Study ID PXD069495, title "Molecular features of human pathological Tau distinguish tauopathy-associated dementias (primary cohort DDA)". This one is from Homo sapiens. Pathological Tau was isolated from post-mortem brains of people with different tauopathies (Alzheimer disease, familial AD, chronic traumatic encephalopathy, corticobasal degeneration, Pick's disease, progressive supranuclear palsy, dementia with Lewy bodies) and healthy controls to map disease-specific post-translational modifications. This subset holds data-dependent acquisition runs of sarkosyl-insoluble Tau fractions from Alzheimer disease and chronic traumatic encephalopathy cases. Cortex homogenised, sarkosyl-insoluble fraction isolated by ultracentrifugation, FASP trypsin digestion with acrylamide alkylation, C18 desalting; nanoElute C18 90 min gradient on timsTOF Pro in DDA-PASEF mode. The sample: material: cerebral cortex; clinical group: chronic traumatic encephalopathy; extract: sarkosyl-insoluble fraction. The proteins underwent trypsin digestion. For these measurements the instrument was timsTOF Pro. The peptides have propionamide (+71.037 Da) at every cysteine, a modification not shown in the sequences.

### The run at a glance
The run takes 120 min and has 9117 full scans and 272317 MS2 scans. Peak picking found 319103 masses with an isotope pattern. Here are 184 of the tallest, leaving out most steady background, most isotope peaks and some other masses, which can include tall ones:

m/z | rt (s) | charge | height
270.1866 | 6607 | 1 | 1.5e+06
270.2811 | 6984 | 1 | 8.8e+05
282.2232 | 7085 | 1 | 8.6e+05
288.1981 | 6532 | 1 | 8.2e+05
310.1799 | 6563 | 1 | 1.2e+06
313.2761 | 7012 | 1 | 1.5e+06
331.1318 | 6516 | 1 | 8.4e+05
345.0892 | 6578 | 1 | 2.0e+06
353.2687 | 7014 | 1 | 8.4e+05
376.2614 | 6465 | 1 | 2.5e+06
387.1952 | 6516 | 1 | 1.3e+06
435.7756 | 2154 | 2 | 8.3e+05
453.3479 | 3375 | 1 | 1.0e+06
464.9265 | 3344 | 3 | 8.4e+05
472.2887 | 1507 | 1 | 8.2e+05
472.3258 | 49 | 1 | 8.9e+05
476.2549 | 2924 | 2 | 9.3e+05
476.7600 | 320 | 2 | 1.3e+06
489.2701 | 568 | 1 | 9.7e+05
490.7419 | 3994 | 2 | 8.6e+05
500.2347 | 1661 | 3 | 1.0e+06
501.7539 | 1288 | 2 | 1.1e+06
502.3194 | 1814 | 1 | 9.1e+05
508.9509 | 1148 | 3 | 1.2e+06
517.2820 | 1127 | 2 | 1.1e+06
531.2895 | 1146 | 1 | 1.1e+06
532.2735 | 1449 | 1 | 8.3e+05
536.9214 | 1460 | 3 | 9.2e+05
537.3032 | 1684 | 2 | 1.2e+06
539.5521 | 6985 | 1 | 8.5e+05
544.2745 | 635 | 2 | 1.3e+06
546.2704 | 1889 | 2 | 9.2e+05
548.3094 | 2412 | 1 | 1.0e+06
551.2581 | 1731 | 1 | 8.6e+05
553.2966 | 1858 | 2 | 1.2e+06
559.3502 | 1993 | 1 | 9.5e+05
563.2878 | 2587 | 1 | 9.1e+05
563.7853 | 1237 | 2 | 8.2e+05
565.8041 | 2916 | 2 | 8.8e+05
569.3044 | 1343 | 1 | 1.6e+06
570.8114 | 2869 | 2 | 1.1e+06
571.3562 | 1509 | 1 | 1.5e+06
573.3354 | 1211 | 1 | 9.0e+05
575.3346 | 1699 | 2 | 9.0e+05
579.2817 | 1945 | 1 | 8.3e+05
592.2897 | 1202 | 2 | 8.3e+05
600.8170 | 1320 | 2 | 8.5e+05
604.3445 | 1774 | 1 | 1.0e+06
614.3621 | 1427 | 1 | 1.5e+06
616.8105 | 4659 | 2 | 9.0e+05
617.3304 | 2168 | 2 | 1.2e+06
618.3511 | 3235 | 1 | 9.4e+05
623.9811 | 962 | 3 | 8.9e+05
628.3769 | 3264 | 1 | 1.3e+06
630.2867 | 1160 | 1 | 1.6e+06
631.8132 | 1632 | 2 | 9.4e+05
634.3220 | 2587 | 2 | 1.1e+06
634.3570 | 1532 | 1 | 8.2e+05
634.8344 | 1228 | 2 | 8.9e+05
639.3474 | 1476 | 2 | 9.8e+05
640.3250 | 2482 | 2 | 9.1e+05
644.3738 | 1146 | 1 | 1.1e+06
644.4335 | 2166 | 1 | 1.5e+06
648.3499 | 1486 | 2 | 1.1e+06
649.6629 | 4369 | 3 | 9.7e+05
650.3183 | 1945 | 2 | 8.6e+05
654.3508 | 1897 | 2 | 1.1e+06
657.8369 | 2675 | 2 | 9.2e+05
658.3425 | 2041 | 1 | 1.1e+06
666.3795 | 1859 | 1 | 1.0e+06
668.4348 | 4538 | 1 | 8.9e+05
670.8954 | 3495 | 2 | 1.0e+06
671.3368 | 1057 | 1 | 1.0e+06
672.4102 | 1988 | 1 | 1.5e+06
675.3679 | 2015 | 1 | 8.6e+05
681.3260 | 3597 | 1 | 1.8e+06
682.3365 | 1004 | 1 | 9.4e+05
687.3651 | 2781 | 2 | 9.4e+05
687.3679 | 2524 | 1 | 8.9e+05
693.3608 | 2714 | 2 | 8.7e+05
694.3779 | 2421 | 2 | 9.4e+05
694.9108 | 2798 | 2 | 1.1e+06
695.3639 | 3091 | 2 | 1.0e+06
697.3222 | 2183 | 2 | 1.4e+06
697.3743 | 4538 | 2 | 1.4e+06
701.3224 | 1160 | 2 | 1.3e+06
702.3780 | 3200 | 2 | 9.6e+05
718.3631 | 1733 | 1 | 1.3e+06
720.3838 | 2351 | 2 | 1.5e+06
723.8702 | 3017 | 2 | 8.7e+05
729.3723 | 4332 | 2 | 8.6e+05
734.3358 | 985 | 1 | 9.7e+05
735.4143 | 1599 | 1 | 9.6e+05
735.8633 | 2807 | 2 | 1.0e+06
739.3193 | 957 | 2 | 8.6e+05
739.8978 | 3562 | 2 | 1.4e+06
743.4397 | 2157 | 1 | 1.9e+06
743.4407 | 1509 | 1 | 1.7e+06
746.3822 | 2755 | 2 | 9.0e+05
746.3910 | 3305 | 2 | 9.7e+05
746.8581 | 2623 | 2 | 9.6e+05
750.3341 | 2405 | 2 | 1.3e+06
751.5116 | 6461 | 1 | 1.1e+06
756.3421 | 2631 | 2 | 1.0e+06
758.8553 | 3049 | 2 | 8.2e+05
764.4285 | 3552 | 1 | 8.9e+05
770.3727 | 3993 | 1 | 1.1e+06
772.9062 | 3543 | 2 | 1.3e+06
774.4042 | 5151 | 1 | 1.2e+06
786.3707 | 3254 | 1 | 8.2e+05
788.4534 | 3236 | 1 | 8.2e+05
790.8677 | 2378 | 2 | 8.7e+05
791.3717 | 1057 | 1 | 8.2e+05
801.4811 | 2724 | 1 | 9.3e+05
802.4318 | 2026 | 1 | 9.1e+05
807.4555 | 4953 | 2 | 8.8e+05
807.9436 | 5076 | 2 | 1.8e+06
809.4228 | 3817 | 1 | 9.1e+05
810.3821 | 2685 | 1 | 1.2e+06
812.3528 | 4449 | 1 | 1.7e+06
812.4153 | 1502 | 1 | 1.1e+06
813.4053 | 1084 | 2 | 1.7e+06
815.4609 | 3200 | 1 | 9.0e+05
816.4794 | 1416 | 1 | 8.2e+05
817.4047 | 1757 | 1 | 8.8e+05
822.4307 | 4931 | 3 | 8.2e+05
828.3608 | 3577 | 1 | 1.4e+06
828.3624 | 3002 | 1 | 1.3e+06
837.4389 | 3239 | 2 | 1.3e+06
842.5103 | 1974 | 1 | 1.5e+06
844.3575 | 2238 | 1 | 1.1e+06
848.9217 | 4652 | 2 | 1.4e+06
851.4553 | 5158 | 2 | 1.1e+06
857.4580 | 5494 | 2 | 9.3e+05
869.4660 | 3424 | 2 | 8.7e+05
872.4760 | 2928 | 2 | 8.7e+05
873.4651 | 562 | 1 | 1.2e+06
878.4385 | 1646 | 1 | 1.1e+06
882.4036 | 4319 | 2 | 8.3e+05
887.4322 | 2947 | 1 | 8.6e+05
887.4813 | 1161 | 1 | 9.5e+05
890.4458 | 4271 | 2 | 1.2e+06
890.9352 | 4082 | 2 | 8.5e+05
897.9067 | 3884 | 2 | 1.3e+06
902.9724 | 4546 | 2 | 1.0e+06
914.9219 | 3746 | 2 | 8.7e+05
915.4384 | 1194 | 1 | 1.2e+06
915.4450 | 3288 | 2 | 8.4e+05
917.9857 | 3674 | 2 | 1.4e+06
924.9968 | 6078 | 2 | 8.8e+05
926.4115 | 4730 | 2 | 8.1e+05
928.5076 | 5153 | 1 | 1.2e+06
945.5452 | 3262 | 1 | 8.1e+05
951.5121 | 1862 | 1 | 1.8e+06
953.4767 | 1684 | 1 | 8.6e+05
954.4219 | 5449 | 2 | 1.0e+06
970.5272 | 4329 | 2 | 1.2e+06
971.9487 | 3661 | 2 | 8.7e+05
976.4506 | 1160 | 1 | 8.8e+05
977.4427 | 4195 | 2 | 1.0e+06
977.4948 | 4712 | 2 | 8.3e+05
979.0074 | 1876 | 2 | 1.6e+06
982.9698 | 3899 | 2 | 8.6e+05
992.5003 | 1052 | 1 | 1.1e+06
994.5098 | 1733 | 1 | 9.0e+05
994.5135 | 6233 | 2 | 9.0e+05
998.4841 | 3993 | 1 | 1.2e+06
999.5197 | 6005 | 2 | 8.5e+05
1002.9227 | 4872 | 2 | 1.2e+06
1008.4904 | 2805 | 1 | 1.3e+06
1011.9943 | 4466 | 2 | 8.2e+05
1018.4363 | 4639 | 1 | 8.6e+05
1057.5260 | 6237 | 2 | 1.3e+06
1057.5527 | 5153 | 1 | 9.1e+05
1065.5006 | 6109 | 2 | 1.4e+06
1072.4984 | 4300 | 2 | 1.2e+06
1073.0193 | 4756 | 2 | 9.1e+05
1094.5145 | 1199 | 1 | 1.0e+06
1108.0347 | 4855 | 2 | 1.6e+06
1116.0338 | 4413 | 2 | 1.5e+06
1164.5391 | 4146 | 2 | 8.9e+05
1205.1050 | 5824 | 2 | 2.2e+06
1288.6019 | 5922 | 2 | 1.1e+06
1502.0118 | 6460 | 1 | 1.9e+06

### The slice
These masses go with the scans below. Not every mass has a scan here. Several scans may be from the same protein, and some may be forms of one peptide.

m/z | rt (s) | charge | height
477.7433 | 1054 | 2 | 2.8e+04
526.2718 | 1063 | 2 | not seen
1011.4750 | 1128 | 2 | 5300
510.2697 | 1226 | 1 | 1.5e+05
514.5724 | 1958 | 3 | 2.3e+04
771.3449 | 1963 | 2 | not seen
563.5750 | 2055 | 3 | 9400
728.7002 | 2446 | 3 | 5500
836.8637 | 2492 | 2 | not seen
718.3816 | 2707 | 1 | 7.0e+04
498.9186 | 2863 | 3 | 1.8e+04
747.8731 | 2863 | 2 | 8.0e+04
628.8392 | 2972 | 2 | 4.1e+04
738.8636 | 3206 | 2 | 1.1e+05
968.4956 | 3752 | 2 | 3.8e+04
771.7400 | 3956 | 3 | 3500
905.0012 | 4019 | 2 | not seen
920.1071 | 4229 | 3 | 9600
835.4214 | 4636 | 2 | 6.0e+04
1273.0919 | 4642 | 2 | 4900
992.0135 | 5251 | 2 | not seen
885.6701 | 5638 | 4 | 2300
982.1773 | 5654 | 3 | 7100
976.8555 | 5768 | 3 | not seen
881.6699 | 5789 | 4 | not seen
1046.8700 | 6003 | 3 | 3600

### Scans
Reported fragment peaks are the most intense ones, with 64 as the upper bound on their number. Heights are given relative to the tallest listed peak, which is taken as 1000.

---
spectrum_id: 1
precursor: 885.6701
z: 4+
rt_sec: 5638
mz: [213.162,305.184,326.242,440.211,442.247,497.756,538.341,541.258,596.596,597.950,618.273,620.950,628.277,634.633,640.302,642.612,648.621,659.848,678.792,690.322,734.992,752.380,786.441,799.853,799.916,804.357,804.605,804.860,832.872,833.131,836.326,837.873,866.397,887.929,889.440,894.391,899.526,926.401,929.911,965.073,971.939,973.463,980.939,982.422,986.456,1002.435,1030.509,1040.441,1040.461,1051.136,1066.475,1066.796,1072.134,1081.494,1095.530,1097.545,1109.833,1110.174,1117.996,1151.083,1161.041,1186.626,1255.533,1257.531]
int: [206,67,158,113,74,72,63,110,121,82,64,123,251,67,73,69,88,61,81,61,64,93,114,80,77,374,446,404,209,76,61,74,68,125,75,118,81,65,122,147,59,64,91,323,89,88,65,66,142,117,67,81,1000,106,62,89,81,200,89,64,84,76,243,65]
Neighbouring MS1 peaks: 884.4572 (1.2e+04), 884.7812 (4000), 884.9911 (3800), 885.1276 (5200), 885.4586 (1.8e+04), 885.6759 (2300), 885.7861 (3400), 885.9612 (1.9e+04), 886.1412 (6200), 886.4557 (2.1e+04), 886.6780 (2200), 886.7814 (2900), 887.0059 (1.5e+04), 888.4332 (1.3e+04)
Interpretation: LVIPGGIDTSTHFHQTFM[Oxidation]NATCVDDFYHGTK
Conf.: fairly high, 90%
Other contenders: none close
Peak assignments:
213.16,b2
305.18,y3
326.24,b3
440.21,int. PGGID
442.25,y4
541.26,y9++
628.28,y10++
678.79,y11++
752.38,y6
804.36,y28++++
804.61,y28++++ isotope
804.86,y28++++ 2nd isotope
836.33,y14-NH3++
982.42,y8
1072.13,y28+++
1081.49,y9
1109.83,y29+++
1110.17,y29+++ isotope
1255.53,y10

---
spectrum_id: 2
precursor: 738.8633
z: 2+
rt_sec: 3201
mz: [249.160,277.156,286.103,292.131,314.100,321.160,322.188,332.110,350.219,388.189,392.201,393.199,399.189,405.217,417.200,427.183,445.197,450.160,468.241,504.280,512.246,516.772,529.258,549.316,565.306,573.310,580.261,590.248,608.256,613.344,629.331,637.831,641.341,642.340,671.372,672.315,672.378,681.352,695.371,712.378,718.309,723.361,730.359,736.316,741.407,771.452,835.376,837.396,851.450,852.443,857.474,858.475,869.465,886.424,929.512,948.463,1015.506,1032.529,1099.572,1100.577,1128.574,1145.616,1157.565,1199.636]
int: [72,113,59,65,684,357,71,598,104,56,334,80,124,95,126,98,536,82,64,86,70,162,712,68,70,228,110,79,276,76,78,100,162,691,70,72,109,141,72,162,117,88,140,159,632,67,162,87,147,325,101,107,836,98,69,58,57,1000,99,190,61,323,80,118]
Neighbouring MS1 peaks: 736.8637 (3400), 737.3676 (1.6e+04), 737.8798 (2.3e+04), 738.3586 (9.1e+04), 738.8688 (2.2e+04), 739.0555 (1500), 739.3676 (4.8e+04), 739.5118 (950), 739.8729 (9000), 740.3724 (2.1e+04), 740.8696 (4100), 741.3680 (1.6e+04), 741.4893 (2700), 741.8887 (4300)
Interpretation: DSELYQVLHACK
Conf.: high, 99%
Other contenders: none close
Peak assignments:
249.16,int. LY-CO
277.16,int. LY
292.13,int. YQ
314.10,b3-H2O
321.16,y2
322.19,int. LHA
332.11,b3
350.22,int. VLH
392.20,y3
405.22,int. LYQ
417.20,a4
427.18,b4-H2O
445.20,b4
504.28,int. LYQV
516.77,y8++
529.26,y4
573.31,y9++
580.26,a5
590.25,b5-H2O
608.26,b5
637.83,y10++
642.34,y5
681.35,y11++
718.31,b6-H2O
730.36,precursor-NH3++
736.32,b6
741.41,y6
835.38,b7
852.44,y7-NH3
869.47,y7
948.46,b8
1015.51,y8-NH3
1032.53,y8
1128.57,y9-NH3
1145.62,y9

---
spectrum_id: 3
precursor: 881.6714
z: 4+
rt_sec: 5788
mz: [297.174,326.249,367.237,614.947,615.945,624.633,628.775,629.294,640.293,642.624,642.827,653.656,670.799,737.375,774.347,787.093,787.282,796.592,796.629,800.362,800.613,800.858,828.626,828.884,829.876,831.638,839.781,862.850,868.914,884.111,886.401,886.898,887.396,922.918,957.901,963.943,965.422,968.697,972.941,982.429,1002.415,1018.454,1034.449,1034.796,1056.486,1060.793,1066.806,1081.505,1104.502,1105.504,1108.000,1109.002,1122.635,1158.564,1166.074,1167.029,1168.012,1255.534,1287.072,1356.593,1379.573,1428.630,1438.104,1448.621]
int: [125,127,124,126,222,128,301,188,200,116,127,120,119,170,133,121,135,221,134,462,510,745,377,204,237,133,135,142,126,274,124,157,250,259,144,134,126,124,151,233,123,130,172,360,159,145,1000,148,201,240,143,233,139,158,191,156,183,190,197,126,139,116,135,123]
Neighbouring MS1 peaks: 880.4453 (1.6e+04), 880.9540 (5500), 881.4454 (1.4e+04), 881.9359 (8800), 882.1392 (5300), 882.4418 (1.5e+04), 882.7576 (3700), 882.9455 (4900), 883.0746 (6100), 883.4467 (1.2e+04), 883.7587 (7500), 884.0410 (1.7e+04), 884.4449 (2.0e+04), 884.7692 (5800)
Against scan 1, this peptide measures about 15.99 Da lighter. Shared peaks include that scan's b3, y8, y9 and y10. Shifted by that mass, divided by the ion's charge: scan 1's y28+++ to 1066.81, y28++++ to 800.36, y29+++ to 1104.50.
Interpretation: LVIPGGIDTSTHFHQTFMNATCVDDFYHGTK
Conf.: fairly high, 90%
Other contenders: none close
Peak assignments:
326.25,b3
800.36,y28++++
800.61,y28++++ isotope
800.86,y28++++ 2nd isotope
828.63,y29++++
828.88,y29++++ isotope
982.43,y8
1034.45,y27+++
1066.81,y28+++
1081.51,y9
1104.50,y29+++
1167.03,y19++
1255.53,y10
1356.59,y11
1428.63,y24-H2O++

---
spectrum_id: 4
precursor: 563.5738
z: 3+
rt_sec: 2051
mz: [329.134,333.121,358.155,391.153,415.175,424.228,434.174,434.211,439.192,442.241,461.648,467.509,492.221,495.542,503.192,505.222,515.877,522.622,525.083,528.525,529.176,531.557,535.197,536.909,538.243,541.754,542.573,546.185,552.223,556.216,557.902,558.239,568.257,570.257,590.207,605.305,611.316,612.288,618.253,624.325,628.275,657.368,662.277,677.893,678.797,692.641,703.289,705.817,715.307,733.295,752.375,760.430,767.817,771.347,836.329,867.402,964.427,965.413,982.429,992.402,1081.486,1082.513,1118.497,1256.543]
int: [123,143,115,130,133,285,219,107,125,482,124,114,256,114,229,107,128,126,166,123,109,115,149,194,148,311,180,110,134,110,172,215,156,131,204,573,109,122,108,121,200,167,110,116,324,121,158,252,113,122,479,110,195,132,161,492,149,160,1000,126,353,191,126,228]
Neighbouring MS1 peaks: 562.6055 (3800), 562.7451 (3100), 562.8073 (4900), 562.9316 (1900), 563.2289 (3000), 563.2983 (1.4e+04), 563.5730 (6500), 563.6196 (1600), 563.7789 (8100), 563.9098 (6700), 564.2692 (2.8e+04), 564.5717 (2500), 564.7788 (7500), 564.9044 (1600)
Compared with scan 1, this peptide measures about 1850.95 Da lighter. Recurring here: scan 1's y4, y6, y8, y9, y10++ and y11++.
Interpretation: M[Oxidation]NATCVDDFYHGTK
Conf.: high, 99%
Other contenders: none close
Peak assignments:
333.12,b3
424.23,y4-H2O
434.17,b4
434.21,y7++
442.24,y4
505.22,int. FYHG
557.90,precursor-NH3+++
558.24,precursor-NH3+++ isotope
590.21,b5-H2O
605.31,y5
628.28,y10++
678.80,y11++
752.38,y6
771.35,y13++
867.40,y7
964.43,y8-H2O
965.41,y8-NH3
982.43,y8
1081.49,y9

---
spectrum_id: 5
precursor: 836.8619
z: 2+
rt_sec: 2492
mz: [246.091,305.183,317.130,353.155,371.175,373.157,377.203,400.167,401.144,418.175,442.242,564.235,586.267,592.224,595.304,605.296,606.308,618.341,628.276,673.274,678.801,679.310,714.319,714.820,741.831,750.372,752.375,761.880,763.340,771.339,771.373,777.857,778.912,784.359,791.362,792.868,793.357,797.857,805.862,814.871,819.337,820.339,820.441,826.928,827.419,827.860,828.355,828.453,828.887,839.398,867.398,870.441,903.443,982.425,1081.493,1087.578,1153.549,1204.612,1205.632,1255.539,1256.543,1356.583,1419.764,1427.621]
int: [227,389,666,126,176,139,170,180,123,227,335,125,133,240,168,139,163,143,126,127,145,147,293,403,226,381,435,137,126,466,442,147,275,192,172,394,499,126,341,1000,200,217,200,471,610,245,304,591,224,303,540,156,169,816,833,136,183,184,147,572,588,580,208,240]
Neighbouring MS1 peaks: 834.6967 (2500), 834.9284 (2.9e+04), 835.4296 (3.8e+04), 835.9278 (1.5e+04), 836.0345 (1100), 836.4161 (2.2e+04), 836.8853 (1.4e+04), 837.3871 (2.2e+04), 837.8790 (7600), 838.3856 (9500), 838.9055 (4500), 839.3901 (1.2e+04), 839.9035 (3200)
Compared with scan 4, this peptide measures about 15.99 Da lighter. The peaks in common include scan 4's y5, y6, y7, y8, y9, y10++, y11++ and y13++. Shifted by that mass: scan 4's b3 to 317.13, b4 to 418.18.
Interpretation: MNATCVDDFYHGTK
Conf.: high, 99%
Other contenders: none close
Peak assignments:
246.09,b2
305.18,y3
317.13,b3
400.17,b4-H2O
401.14,b4-NH3
418.18,b4
442.24,y4
592.22,b5
605.30,y5
628.28,y10++
673.27,b6-H2O
678.80,y11++
714.32,y12++
714.82,y12++ isotope
752.38,y6
771.34,y13++
827.86,precursor-H2O++
828.36,precursor-NH3++
867.40,y7
982.43,y8
1081.49,y9
1255.54,y10
1256.54,y10 isotope
1356.58,y11
1427.62,y12

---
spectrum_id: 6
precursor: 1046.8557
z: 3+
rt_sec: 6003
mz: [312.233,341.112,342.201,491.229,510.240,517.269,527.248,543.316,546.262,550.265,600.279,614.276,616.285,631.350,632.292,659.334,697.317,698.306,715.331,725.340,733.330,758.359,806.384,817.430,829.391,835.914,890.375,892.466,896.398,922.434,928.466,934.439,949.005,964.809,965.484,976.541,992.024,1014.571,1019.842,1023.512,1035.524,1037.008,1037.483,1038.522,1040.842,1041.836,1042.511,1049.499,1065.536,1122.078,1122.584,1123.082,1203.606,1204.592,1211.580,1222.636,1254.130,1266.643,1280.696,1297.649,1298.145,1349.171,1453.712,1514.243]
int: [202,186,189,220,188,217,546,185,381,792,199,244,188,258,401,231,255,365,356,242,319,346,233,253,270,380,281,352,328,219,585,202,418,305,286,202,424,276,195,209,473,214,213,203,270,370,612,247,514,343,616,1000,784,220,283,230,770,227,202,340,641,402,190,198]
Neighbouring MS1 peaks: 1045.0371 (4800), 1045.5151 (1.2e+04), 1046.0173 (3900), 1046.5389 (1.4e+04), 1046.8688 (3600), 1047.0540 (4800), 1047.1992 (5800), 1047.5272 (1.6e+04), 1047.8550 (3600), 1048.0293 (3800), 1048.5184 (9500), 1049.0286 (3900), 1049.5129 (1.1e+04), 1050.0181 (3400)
Interpretation: LDTNTSTYLM[Oxidation]SLLANDTLNIVASDHRPF
Conf.: fairly high, 90%
Other contenders: none close
Peak assignments:
527.25,b5-H2O
614.28,b6-H2O
632.29,b6
715.33,b7-H2O
733.33,b7
758.36,y6
829.39,y7
896.40,b8
928.47,y8
992.02,y18++
1040.84,precursor-H2O+++
1065.54,y19++
1122.08,y20++
1122.58,y20++ isotope
1123.08,y20++ 2nd isotope
1203.61,y21++
1254.13,y22++
1297.65,y23++
1298.15,y23++ isotope

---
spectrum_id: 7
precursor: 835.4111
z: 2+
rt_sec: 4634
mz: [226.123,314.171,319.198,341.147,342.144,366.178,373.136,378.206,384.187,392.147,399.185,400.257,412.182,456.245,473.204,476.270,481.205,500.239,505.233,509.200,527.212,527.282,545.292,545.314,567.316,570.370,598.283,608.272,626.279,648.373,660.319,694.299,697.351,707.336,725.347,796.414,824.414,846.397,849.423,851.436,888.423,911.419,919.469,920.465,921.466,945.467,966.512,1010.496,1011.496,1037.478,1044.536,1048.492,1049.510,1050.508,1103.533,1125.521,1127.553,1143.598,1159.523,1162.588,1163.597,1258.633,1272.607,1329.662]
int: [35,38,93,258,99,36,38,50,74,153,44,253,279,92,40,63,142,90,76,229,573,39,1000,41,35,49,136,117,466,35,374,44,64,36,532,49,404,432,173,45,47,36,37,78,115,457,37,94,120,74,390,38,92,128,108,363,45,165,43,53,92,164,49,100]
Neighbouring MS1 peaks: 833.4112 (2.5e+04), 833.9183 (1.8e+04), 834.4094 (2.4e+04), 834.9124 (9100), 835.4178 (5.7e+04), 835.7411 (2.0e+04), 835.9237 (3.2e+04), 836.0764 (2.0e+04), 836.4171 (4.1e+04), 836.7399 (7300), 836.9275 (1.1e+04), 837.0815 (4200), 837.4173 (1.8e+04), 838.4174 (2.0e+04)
Interpretation: PGADADVVVWDPEATK
Conf.: high, 99%
Other contenders: none close
Peak assignments:
314.17,int. DVV
319.20,y3
341.15,b4
373.14,int. ADAD
384.19,a5
399.19,int. PEAT
412.18,b5
509.20,b6-H2O
527.21,b6
527.28,y5-H2O
545.29,y5
598.28,a7
608.27,b7-H2O
626.28,b7
660.32,y6
697.35,a8
707.34,b8-H2O
725.35,b8
824.41,b9
846.40,y7
945.47,y8
1010.50,b10
1044.54,y9
1125.52,b11
1143.60,y10
1258.63,y11
1329.66,y12

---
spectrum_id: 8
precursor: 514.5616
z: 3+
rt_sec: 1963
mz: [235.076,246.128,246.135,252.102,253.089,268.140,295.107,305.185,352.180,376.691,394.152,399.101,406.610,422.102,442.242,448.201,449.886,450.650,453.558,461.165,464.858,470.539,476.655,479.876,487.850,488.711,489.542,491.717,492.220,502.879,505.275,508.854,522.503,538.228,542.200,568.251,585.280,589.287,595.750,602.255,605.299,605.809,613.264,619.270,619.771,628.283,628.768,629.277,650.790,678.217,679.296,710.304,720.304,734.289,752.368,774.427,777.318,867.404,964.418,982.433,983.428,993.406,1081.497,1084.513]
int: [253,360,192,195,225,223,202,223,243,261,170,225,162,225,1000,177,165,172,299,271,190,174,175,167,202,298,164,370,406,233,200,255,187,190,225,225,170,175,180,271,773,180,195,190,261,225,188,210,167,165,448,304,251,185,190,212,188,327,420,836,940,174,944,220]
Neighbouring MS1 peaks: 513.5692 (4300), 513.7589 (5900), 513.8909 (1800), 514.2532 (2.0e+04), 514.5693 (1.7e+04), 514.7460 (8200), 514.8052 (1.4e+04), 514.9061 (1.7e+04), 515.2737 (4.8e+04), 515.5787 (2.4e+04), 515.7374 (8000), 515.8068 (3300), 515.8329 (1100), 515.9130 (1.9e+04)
Against scan 5, the neutral mass is about 131.05 Da lighter. The peaks in common include scan 5's y3, y4, y5, y6, y7, y8, y9 and y10++.
Interpretation: NATCVDDFYHGTK
Conf.: high, 99%
Other contenders: none close
Peak assignments:
305.19,y3
376.69,y6++
442.24,y4
448.20,int. FYH
491.72,y8++
492.22,y8++ isotope
605.30,y5
619.27,y10-H2O++
619.77,y10-NH3++
628.28,y10++
752.37,y6
867.40,y7
964.42,y8-H2O
982.43,y8
1081.50,y9

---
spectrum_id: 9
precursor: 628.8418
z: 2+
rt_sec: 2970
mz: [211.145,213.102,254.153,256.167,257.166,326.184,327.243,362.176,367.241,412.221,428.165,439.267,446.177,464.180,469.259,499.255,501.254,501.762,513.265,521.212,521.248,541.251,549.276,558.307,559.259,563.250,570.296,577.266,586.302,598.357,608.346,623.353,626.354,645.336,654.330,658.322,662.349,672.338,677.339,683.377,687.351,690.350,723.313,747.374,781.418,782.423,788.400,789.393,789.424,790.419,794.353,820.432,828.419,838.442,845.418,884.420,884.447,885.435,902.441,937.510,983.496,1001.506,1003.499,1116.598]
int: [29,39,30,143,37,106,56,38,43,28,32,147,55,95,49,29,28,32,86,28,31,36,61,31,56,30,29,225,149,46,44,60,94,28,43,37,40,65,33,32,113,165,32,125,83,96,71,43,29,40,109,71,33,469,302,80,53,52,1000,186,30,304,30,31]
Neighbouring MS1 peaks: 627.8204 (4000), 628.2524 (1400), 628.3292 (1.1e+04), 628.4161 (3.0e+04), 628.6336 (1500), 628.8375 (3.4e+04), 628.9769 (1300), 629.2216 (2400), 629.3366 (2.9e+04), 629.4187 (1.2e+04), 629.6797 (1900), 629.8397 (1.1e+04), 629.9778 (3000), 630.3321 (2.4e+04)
Interpretation: AALVGGTTM[Oxidation]IIGH
Conf.: high, 99%
Other contenders: none close
Peak assignments:
213.10,y2
256.17,b3
326.18,y3
362.18,int. TM[Oxidation]I
439.27,y4
469.26,y10-CH4SO++
501.25,y10++
586.30,y5
623.35,y6-CH4SO
687.35,y6
781.42,y8-CH4SO
788.40,y7
838.44,y9-CH4SO
845.42,y8
884.42,y9-H2O
902.44,y9
937.51,y10-CH4SO
983.50,y10-H2O
1001.51,y10

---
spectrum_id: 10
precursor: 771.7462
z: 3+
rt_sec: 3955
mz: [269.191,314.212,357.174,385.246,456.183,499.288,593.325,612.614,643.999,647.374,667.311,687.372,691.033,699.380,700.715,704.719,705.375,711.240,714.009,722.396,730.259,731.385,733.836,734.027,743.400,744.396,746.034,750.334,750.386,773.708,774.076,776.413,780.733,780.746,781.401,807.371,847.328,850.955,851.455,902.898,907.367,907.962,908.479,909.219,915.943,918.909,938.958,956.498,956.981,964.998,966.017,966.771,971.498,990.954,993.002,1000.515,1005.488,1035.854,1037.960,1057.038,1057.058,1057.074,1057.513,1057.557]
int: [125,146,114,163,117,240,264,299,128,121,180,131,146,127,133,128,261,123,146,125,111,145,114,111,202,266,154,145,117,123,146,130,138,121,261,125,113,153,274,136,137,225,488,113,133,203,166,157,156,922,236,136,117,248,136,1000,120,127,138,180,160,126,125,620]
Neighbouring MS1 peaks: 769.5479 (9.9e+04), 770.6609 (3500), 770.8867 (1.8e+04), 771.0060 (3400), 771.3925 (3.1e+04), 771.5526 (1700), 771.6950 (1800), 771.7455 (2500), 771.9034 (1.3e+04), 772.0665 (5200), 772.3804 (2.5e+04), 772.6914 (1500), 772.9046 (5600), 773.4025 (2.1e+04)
Interpretation: SLLANDTLNIVASDHRPFTTK
Conf.: medium, 80%
Other contenders: other, very low, 20%
Peak assignments:
314.21,b3
385.25,b4
499.29,b5
593.33,y5
743.40,y13++
907.96,y16++
956.50,y17-NH3++
965.00,y17++
1000.52,y18++
1057.06,y19++

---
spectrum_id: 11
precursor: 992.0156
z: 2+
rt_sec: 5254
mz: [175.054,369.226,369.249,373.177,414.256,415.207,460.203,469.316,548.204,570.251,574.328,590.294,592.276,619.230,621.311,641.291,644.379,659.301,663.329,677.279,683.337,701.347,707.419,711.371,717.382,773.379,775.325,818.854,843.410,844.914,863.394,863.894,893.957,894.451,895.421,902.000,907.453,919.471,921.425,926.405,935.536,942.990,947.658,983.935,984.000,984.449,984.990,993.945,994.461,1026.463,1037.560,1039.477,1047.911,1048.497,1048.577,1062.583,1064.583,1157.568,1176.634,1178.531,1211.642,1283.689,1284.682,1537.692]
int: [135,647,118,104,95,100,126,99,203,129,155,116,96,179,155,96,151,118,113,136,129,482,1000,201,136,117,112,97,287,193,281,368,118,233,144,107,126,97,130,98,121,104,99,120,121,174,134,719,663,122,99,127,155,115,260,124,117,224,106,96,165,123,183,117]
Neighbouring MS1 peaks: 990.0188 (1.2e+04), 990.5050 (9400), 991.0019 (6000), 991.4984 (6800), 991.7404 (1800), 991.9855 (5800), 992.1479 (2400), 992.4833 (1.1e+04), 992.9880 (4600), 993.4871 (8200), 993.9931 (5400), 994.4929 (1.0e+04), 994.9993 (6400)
Interpretation: N[Deamidated]GSSIQIAFEEVPQLPPR
Conf.: fairly high, 90%
Other contenders: none close
Peak assignments:
369.23,y3
460.20,b5
570.25,b6-H2O
683.34,b7-H2O
701.35,b7
707.42,y6
935.54,y8
1048.50,b10
1064.58,y9
1211.64,y10

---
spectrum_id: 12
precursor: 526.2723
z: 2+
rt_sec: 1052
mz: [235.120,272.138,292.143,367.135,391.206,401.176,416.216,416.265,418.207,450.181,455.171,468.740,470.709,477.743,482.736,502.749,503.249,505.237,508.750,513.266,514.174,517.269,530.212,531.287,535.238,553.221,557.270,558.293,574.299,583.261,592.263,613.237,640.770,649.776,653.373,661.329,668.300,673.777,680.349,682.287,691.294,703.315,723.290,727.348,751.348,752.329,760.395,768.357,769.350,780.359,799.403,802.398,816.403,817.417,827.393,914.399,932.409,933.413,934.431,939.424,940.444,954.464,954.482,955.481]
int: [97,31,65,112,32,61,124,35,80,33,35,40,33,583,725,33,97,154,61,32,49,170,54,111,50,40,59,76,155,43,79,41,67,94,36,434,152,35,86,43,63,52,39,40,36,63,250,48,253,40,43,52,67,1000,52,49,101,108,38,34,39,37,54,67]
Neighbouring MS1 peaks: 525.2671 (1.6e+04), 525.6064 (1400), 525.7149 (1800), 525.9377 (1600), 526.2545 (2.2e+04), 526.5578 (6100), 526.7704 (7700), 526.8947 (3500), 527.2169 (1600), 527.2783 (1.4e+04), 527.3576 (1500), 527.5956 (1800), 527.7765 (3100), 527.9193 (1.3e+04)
Interpretation: PHGVSGVQDR
Conf.: high, 99%
Other contenders: none close
Peak assignments:
235.12,b2
272.14,y2-H2O
292.14,b3
391.21,b4
401.18,y3-NH3
418.21,y3
468.74,y9-H2O++
477.74,y9++
517.27,y4
557.27,y5-NH3
574.30,y5
661.33,y6
760.40,y7
799.40,y8-H2O
817.42,y8
954.48,y9

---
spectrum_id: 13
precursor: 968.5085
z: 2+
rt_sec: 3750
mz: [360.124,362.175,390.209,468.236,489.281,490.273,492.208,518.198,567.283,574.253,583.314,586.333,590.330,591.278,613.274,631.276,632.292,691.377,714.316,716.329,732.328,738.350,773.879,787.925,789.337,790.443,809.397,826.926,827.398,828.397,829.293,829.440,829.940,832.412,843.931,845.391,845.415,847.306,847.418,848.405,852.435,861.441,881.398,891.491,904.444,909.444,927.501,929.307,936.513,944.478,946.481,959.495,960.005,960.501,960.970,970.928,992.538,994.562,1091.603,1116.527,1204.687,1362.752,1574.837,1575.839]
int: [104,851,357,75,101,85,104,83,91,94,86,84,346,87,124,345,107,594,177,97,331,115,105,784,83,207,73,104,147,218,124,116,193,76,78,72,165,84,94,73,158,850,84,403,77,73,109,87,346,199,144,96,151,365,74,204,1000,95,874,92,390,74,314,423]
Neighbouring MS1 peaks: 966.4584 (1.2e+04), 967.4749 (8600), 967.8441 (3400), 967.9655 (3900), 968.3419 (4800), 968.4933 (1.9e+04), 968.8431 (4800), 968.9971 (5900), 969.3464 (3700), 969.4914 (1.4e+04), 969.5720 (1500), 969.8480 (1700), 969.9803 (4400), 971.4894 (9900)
Interpretation: TIM[Oxidation]PDGTIVTTVTTVQSR
Conf.: high, 99%
Other contenders: none close
Peak assignments:
360.12,int. M[Oxidation]PD
362.18,b3
390.21,y3
489.28,y4
574.25,b5
590.33,y5
613.27,b6-H2O
631.28,b6
691.38,y6
714.32,b7-H2O
732.33,b7
787.93,y15++
790.44,y7
827.40,b8-H2O
829.44,y16-CH4SO++
829.94,y16-CH4SO++ isotope
845.42,b8
852.44,y16-H2O++
861.44,y16++
891.49,y8
936.51,precursor-CH4SO++
944.48,b9
959.50,precursor-H2O++
960.01,precursor-NH3++
992.54,y9
1091.60,y10
1204.69,y11
1362.75,y13
1574.84,y15
1575.84,y15 isotope

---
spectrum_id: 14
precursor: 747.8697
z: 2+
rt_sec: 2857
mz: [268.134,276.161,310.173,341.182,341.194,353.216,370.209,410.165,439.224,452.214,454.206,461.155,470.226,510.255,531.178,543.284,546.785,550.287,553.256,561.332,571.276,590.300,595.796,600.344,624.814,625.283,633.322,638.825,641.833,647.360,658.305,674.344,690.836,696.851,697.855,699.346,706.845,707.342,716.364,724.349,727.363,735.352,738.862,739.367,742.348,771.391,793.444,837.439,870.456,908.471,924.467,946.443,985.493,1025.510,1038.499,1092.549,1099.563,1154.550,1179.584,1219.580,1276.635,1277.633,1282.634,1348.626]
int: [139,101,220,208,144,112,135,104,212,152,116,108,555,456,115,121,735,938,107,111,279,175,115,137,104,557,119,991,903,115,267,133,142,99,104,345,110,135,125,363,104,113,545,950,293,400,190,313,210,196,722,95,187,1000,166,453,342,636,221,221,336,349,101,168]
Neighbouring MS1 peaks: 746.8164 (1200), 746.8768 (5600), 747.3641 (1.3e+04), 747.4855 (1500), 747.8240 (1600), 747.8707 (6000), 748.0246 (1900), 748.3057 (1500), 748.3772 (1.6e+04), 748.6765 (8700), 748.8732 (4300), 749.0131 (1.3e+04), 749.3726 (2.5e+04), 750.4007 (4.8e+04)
Interpretation: PDKETSLVDAYEK
Conf.: high, 99%
Other contenders: none close
Peak assignments:
276.16,y2
341.18,b3
439.22,y3
452.21,b4-H2O
470.23,b4
510.26,y4
553.26,b5-H2O
571.28,b5
625.28,y5
633.32,y11-NH3++
641.83,y11++
658.31,b6
690.84,y12-NH3++
699.35,y12++
724.35,y6
738.86,precursor-H2O++
739.37,precursor-NH3++
771.39,b7
837.44,y7
870.46,b8
924.47,y8
985.49,b9
1025.51,y9
1038.50,b10-H2O
1154.55,y10
1219.58,b11
1282.63,y11
1348.63,b12

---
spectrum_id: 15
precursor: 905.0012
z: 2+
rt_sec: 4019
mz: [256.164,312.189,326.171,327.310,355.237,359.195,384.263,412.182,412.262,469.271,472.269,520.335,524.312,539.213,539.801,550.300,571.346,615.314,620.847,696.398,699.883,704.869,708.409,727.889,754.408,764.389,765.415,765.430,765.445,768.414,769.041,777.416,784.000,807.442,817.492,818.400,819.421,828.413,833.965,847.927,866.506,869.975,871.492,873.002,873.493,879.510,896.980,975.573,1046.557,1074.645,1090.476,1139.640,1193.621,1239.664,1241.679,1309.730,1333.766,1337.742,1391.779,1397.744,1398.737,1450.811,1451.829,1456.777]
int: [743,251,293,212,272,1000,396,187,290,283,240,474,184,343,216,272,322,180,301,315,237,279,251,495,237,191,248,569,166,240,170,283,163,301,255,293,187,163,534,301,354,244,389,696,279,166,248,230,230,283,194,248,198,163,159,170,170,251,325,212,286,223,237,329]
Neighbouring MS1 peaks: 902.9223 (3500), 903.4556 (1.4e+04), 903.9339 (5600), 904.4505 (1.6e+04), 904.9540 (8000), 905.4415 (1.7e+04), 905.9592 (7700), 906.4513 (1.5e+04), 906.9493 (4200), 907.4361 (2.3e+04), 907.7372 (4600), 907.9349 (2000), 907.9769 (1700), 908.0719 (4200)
Compared with scan 9, this peptide measures about 552.32 Da heavier. Shared peaks include that scan's b3. Shifted by that mass, divided by the ion's charge: that scan's y2 to 765.43 (y7 here), y6 to 1239.66 (y11 here), y8 to 1397.74 (y13 here), y10++ to 777.42 (y15++ here).
Interpretation: AALVGGTTM[Oxidation]IIGHVLPDK
Conf.: high, 99%
Other contenders: none close
Peak assignments:
256.16,b3
326.17,int. LPD
355.24,b4
359.20,y3
384.26,a5
412.26,b5
469.27,b6
472.27,y4
571.35,y5
708.41,y6
727.89,y14++
754.41,b9-CH4SO
765.43,y7
768.41,y15-H2O++
777.42,y15++
818.40,b9
833.97,y16++
873.00,precursor-CH4SO++
1239.66,y11
1309.73,a14
1337.74,b14
1397.74,y13
1398.74,y13 isotope
1450.81,b15

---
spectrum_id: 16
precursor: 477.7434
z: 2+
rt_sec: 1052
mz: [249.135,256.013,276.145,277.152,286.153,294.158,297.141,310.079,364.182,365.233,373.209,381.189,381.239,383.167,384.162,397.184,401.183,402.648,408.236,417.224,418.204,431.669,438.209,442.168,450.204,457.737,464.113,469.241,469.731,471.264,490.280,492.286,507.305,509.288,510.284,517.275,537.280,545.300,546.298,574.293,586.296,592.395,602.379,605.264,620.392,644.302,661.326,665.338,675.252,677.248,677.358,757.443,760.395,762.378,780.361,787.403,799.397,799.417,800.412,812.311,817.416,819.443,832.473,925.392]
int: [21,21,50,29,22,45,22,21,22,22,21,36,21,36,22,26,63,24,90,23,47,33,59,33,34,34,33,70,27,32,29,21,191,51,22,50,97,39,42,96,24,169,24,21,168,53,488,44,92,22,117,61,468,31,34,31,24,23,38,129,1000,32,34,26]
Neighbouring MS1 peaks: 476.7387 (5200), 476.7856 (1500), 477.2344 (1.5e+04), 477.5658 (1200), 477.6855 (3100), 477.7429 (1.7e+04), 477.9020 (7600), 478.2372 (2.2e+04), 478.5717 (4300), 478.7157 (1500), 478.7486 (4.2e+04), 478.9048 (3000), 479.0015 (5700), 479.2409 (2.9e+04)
Against scan 12, this peptide measures about 97.06 Da lighter. Shared peaks include that scan's y3, y4, y5, y6, y7 and y8.
Interpretation: HGVSGVQDR
Conf.: high, 99%
Other contenders: none close
Peak assignments:
276.15,b3-H2O
294.16,b3
381.19,b4
401.18,y3-NH3
418.20,y3
438.21,b5
517.28,y4
537.28,b6
574.29,y5
644.30,y6-NH3
661.33,y6
665.34,b7
760.40,y7
780.36,b8
799.40,y8-H2O
817.42,y8

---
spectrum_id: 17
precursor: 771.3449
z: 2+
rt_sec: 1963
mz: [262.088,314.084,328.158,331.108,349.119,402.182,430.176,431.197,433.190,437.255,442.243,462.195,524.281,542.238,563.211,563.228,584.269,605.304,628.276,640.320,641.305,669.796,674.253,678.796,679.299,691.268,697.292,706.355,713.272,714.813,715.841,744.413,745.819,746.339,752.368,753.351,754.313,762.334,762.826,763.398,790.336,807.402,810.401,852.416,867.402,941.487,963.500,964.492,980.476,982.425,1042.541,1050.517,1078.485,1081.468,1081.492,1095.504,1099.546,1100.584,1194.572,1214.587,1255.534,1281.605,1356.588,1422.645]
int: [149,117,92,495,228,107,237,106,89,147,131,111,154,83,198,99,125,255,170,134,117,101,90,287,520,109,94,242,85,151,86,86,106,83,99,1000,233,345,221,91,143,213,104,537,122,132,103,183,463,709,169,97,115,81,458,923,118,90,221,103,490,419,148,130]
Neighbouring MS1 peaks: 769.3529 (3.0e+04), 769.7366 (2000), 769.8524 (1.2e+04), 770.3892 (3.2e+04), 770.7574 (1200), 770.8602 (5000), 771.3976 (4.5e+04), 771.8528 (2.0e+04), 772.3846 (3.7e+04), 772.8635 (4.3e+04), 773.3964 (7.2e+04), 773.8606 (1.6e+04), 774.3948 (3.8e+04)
The same neutral mass as scan 8, in a different charge state and at about the same time. The peaks in common include scan 8's y4, y5, y6, y7, y8, y9 and y10++.
Interpretation: NATCVDDFYHGTK
Conf.: high, 99%
Other contenders: none close
Peak assignments:
442.24,y4
542.24,b5-H2O
563.23,int. DFYH
605.30,y5
628.28,y10++
669.80,y11-H2O++
678.80,y11++
752.37,y6
762.33,precursor-H2O++
762.83,precursor-NH3++
867.40,y7
982.43,y8
1081.49,y9
1255.53,y10
1356.59,y11

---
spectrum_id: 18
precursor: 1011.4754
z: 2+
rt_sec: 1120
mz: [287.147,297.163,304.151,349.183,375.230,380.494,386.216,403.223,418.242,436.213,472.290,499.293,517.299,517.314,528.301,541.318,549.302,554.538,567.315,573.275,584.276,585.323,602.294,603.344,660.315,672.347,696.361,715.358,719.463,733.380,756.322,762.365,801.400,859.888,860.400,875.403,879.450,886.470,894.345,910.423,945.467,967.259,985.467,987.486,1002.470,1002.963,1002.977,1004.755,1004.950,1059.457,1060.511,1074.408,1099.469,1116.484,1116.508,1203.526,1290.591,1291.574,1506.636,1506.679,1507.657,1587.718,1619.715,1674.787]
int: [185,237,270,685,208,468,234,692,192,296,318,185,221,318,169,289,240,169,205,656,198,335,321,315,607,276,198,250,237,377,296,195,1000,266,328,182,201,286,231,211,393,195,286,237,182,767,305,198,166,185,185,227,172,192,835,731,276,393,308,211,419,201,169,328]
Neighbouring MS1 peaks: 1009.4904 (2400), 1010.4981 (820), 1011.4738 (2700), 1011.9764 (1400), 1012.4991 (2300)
Interpretation: TTTVLSESSGPSNTSHSSSR
Conf.: high, 99%
Other contenders: none close
Peak assignments:
304.15,b3
349.18,y3
403.22,b4
436.21,y4
573.28,y5
585.32,b6-H2O
603.34,b6
660.32,y6
801.40,b8-H2O
859.89,y17++
875.40,y8
910.42,y18++
945.47,b10-H2O
1002.47,precursor-H2O++
1002.96,precursor-NH3++
1002.98,precursor-H2O++ isotope
1060.51,b11
1099.47,y11-NH3
1116.51,y11
1203.53,y12
1290.59,y13
1506.64,y15
1619.72,y16

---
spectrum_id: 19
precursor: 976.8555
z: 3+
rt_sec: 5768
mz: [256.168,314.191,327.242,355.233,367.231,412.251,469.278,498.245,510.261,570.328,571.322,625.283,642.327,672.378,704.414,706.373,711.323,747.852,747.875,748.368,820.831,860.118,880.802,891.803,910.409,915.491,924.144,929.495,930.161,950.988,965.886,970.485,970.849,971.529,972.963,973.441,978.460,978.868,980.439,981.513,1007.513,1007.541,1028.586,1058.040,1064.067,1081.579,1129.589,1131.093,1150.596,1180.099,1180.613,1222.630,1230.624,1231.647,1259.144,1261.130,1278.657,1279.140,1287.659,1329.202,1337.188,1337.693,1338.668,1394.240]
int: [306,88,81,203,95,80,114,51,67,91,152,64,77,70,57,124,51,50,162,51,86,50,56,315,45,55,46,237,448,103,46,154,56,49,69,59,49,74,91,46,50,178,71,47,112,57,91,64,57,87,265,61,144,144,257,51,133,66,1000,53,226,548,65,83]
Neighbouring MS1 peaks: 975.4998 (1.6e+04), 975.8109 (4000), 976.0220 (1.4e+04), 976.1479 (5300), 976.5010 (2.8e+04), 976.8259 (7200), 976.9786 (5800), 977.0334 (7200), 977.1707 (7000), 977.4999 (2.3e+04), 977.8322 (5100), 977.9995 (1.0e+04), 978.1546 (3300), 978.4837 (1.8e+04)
Relative to scan 15, the neutral mass is about 1119.56 Da heavier. Shared peaks include that scan's b3, b4, b5 and b6. Moved by the same mass, divided by the ion's charge: that scan's y14++ to 1287.66 (y24++ here), y15++ to 1337.19 (y25++ here).
Interpretation: AALVGGTTMIIGHVLPDKETSLVDAYEK
Conf.: fairly high, 90%
Other contenders: none close
Peak assignments:
256.17,b3
327.24,a4
355.23,b4
412.25,b5
469.28,b6
510.26,y4
570.33,b7
625.28,y5
747.88,y13++
891.80,y25+++
915.49,b10
929.50,y26+++
950.99,y17++
970.85,precursor-H2O+++
1007.51,y9-H2O
1007.54,y18++
1028.59,b11
1064.07,y19++
1129.59,y20++
1180.10,y21++
1230.62,y22++
1259.14,y23++
1278.66,y24-H2O++
1279.14,y24-NH3++
1287.66,y24++
1337.19,y25++
1337.69,y25++ isotope

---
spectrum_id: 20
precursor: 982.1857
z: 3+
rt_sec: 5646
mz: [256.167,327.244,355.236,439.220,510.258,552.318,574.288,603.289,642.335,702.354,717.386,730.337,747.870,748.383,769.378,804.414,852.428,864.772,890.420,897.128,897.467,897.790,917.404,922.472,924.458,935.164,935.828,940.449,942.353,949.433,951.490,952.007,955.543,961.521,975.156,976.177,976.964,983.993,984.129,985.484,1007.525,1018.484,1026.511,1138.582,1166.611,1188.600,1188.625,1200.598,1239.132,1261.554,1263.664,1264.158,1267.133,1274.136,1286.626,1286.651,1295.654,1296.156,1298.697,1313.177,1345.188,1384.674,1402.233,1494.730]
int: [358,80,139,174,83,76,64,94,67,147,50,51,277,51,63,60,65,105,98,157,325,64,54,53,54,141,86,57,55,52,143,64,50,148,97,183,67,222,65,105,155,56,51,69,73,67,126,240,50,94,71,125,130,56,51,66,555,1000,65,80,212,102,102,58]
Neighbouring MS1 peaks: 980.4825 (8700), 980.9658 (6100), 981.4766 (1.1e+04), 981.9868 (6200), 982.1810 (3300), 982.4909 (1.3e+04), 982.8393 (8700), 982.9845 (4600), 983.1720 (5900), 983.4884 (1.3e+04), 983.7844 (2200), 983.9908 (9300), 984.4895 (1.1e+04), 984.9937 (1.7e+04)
Compared with scan 19, this peptide measures about 15.99 Da heavier. The peaks in common include scan 19's b3, b4, y4, y13++ and y18++. Shifted by that mass, divided by the ion's charge: that scan's y23++ to 1267.13, y24++ to 1295.65, y25++ to 1345.19, y25+++ to 897.13.
Interpretation: AALVGGTTM[Oxidation]IIGHVLPDKETSLVDAYEK
Conf.: fairly high, 90%
Other contenders: none close
Peak assignments:
256.17,b3
355.24,b4
439.22,y3
510.26,y4
552.32,b7-H2O
747.87,y13++
804.41,y14++
897.13,y25+++
897.47,y25+++ isotope
922.47,y16++
924.46,y8
952.01,b19-NH3++
976.18,precursor-H2O+++
1007.53,y18++
1263.66,y24-CH4SO++
1264.16,y24-CH4SO++ isotope
1267.13,y23++
1286.65,y24-H2O++
1295.65,y24++
1296.16,y24++ isotope
1345.19,y25++
1494.73,y13

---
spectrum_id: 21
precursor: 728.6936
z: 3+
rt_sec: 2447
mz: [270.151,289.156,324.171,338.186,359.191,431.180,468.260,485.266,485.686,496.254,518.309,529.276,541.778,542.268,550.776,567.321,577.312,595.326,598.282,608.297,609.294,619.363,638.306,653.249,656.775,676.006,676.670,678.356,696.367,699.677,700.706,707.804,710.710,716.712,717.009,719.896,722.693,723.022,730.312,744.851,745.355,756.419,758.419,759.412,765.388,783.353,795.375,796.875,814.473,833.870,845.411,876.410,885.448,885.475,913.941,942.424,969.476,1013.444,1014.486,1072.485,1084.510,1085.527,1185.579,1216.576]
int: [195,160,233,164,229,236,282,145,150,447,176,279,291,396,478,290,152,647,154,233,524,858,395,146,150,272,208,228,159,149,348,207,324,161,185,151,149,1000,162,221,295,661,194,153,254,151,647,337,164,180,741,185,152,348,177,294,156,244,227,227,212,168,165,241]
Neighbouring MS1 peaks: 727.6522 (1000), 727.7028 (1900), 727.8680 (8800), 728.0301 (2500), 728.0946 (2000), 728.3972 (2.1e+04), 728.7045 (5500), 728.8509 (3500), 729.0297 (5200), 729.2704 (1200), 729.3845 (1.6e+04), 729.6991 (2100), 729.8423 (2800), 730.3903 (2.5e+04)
Interpretation: ASISHVTCVDQSEHTMVLR
Conf.: high, 99%
Other contenders: none close
Peak assignments:
289.16,b6-H2O++
359.19,b4
468.26,a5
496.25,b5
518.31,y4
541.78,y9-H2O++
542.27,y9-NH3++
550.78,y9++
567.32,a6
577.31,b6-H2O
595.33,b6
598.28,b11-NH3++
608.30,y10++
619.36,y5
638.31,y16+++
678.36,b7-H2O
696.37,b7
722.69,precursor-H2O+++
723.02,precursor-NH3+++
744.85,y12++
745.36,y12++ isotope
756.42,y6
783.35,b14++
795.38,y13++
833.87,b15++
885.45,y7
969.48,b9
1084.51,b10

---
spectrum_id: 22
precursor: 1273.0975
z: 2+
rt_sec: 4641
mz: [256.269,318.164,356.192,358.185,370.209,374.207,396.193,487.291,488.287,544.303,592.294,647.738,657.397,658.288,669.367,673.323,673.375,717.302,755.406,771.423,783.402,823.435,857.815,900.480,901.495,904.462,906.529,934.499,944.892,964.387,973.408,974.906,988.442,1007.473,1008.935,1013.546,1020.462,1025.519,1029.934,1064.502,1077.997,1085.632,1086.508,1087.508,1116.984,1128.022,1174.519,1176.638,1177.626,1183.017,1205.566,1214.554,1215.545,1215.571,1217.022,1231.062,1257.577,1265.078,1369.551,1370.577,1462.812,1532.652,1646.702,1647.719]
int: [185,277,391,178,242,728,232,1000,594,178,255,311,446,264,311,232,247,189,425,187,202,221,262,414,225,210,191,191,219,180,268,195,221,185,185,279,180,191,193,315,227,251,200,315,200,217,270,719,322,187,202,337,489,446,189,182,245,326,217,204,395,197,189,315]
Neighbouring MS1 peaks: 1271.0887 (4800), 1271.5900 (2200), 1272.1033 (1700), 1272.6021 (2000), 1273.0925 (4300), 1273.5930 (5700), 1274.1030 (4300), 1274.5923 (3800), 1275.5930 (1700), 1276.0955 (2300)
Interpretation: VVNDDCTHEADVYIENGIIQQV
Conf.: fairly high, 90%
Other contenders: none close
Peak assignments:
356.19,y3-H2O
370.21,int. IQQ
374.21,y3
487.29,y4
657.40,y6
771.42,y7
900.48,y8
944.89,b16++
973.41,b17++
1013.55,y9
1078.00,b19-NH3++
1086.51,b19++
1176.64,y10
1205.57,b21-H2O++
1214.55,b21++
1369.55,b12
1532.65,b13

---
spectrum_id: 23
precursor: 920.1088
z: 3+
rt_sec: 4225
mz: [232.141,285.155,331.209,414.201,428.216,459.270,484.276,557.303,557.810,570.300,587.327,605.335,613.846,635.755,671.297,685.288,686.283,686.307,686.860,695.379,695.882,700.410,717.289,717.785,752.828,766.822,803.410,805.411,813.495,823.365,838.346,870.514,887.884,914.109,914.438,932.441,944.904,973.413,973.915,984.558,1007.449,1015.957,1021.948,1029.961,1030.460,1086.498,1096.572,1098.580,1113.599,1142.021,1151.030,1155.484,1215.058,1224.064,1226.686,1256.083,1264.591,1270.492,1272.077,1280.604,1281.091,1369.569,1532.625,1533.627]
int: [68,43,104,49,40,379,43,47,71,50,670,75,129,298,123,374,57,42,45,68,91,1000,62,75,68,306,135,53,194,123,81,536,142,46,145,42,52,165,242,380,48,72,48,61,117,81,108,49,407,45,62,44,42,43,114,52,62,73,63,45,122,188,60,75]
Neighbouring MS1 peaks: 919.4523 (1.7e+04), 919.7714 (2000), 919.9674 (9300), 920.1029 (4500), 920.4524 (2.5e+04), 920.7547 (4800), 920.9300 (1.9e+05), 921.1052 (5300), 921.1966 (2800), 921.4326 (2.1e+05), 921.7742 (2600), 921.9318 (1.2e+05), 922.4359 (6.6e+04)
Relative to scan 22, the neutral mass is about 213.12 Da heavier. Recurring here: that scan's b12, b13, b16++, b17++ and b19++. Shifted by that mass: scan 22's y3 to 587.33 (y5 here), y4 to 700.41 (y6 here), y6 to 870.51 (y8 here), y7 to 984.56 (y9 here), y8 to 1113.60 (y10 here).
Interpretation: VVNDDCTHEADVYIENGIIQQVGR
Conf.: high, 99%
Other contenders: none close
Peak assignments:
232.14,y2
285.16,int. NGI
331.21,y3
414.20,int. IENG
428.22,b4
459.27,y4
484.28,y9-NH3++
557.30,y10++
570.30,y5-NH3
587.33,y5
605.34,y11-NH3++
613.85,y11++
635.76,b11++
685.29,b12++
686.86,y12-NH3++
695.38,y12++
695.88,y12++ isotope
700.41,y6
717.29,b6
766.82,b13++
813.50,y7
823.37,b14++
870.51,y8
887.88,b15++
914.11,precursor-H2O+++
914.44,precursor-NH3+++
944.90,b16++
973.41,b17++
973.92,b17++ isotope
984.56,y9
1029.96,b18++
1030.46,b18++ isotope
1086.50,b19++
1096.57,y10-NH3
1113.60,y10
1142.02,b20-NH3++
1155.48,b10
1215.06,y21-NH3++
1226.69,y11
1270.49,b11
1272.08,y22-NH3++
1280.60,y22++
1369.57,b12
1532.63,b13
1533.63,b13 isotope

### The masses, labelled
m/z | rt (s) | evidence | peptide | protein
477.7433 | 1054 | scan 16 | HGVSGVQDR | DPYSL5
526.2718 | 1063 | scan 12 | PHGVSGVQDR | DPYSL5
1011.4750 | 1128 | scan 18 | TTTVLSESSGPSNTSHSSSR | C2CD2L
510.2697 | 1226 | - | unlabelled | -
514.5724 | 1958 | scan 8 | NATCVDDFYHGTK | DPYSL5
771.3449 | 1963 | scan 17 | NATCVDDFYHGTK | DPYSL5
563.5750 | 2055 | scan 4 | M[Oxidation]NATCVDDFYHGTK | DPYSL5
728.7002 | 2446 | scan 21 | ASISHVTCVDQSEHTMVLR | C2CD2L
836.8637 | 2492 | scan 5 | MNATCVDDFYHGTK | DPYSL5
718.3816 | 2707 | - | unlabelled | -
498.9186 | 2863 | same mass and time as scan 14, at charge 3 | PDKETSLVDAYEK | DPYSL5
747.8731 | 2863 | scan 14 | PDKETSLVDAYEK | DPYSL5
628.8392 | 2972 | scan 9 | AALVGGTTM[Oxidation]IIGH | DPYSL5
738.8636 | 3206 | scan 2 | DSELYQVLHACK | DPYSL5
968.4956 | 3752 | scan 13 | TIM[Oxidation]PDGTIVTTVTTVQSR | C2CD2L
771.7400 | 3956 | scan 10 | SLLANDTLNIVASDHRPFTTK (uncertain) | DPYSL5, if the peptide is right
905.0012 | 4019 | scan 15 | AALVGGTTM[Oxidation]IIGHVLPDK | DPYSL5
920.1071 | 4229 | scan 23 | VVNDDCTHEADVYIENGIIQQVGR | DPYSL5
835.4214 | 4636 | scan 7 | PGADADVVVWDPEATK | DPYSL5
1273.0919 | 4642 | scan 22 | VVNDDCTHEADVYIENGIIQQV | DPYSL5
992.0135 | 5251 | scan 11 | N[Deamidated]GSSIQIAFEEVPQLPPR | C2CD2L
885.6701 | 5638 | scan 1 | LVIPGGIDTSTHFHQTFM[Oxidation]NATCVDDFYHGTK | DPYSL5
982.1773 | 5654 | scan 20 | AALVGGTTM[Oxidation]IIGHVLPDKETSLVDAYEK | DPYSL5
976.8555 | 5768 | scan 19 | AALVGGTTMIIGHVLPDKETSLVDAYEK | DPYSL5
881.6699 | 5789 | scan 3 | LVIPGGIDTSTHFHQTFMNATCVDDFYHGTK | DPYSL5
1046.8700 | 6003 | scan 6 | LDTNTSTYLM[Oxidation]SLLANDTLNIVASDHRPF | DPYSL5

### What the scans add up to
- Scans 1, 2, 3, 4, 5, 6, 7, 8, 9, 12, 14, 15, 16, 17, 19, 20, 22 and 23: 14 peptides of Dihydropyrimidinase-related protein 5 (DPYSL5, Q9BPU6). These scans cover residues 17-40, 57-115, 171-182, 302-329, 345-354 and 396-411 of its 564 residues. Scan 10 may belong here too.
- Scans 11, 13, 18 and 21: 4 peptides of Phospholipid transfer protein C2CD2L (C2CD2L, O14523). These scans cover residues 117-153, 438-455 and 478-497 of its 706 residues.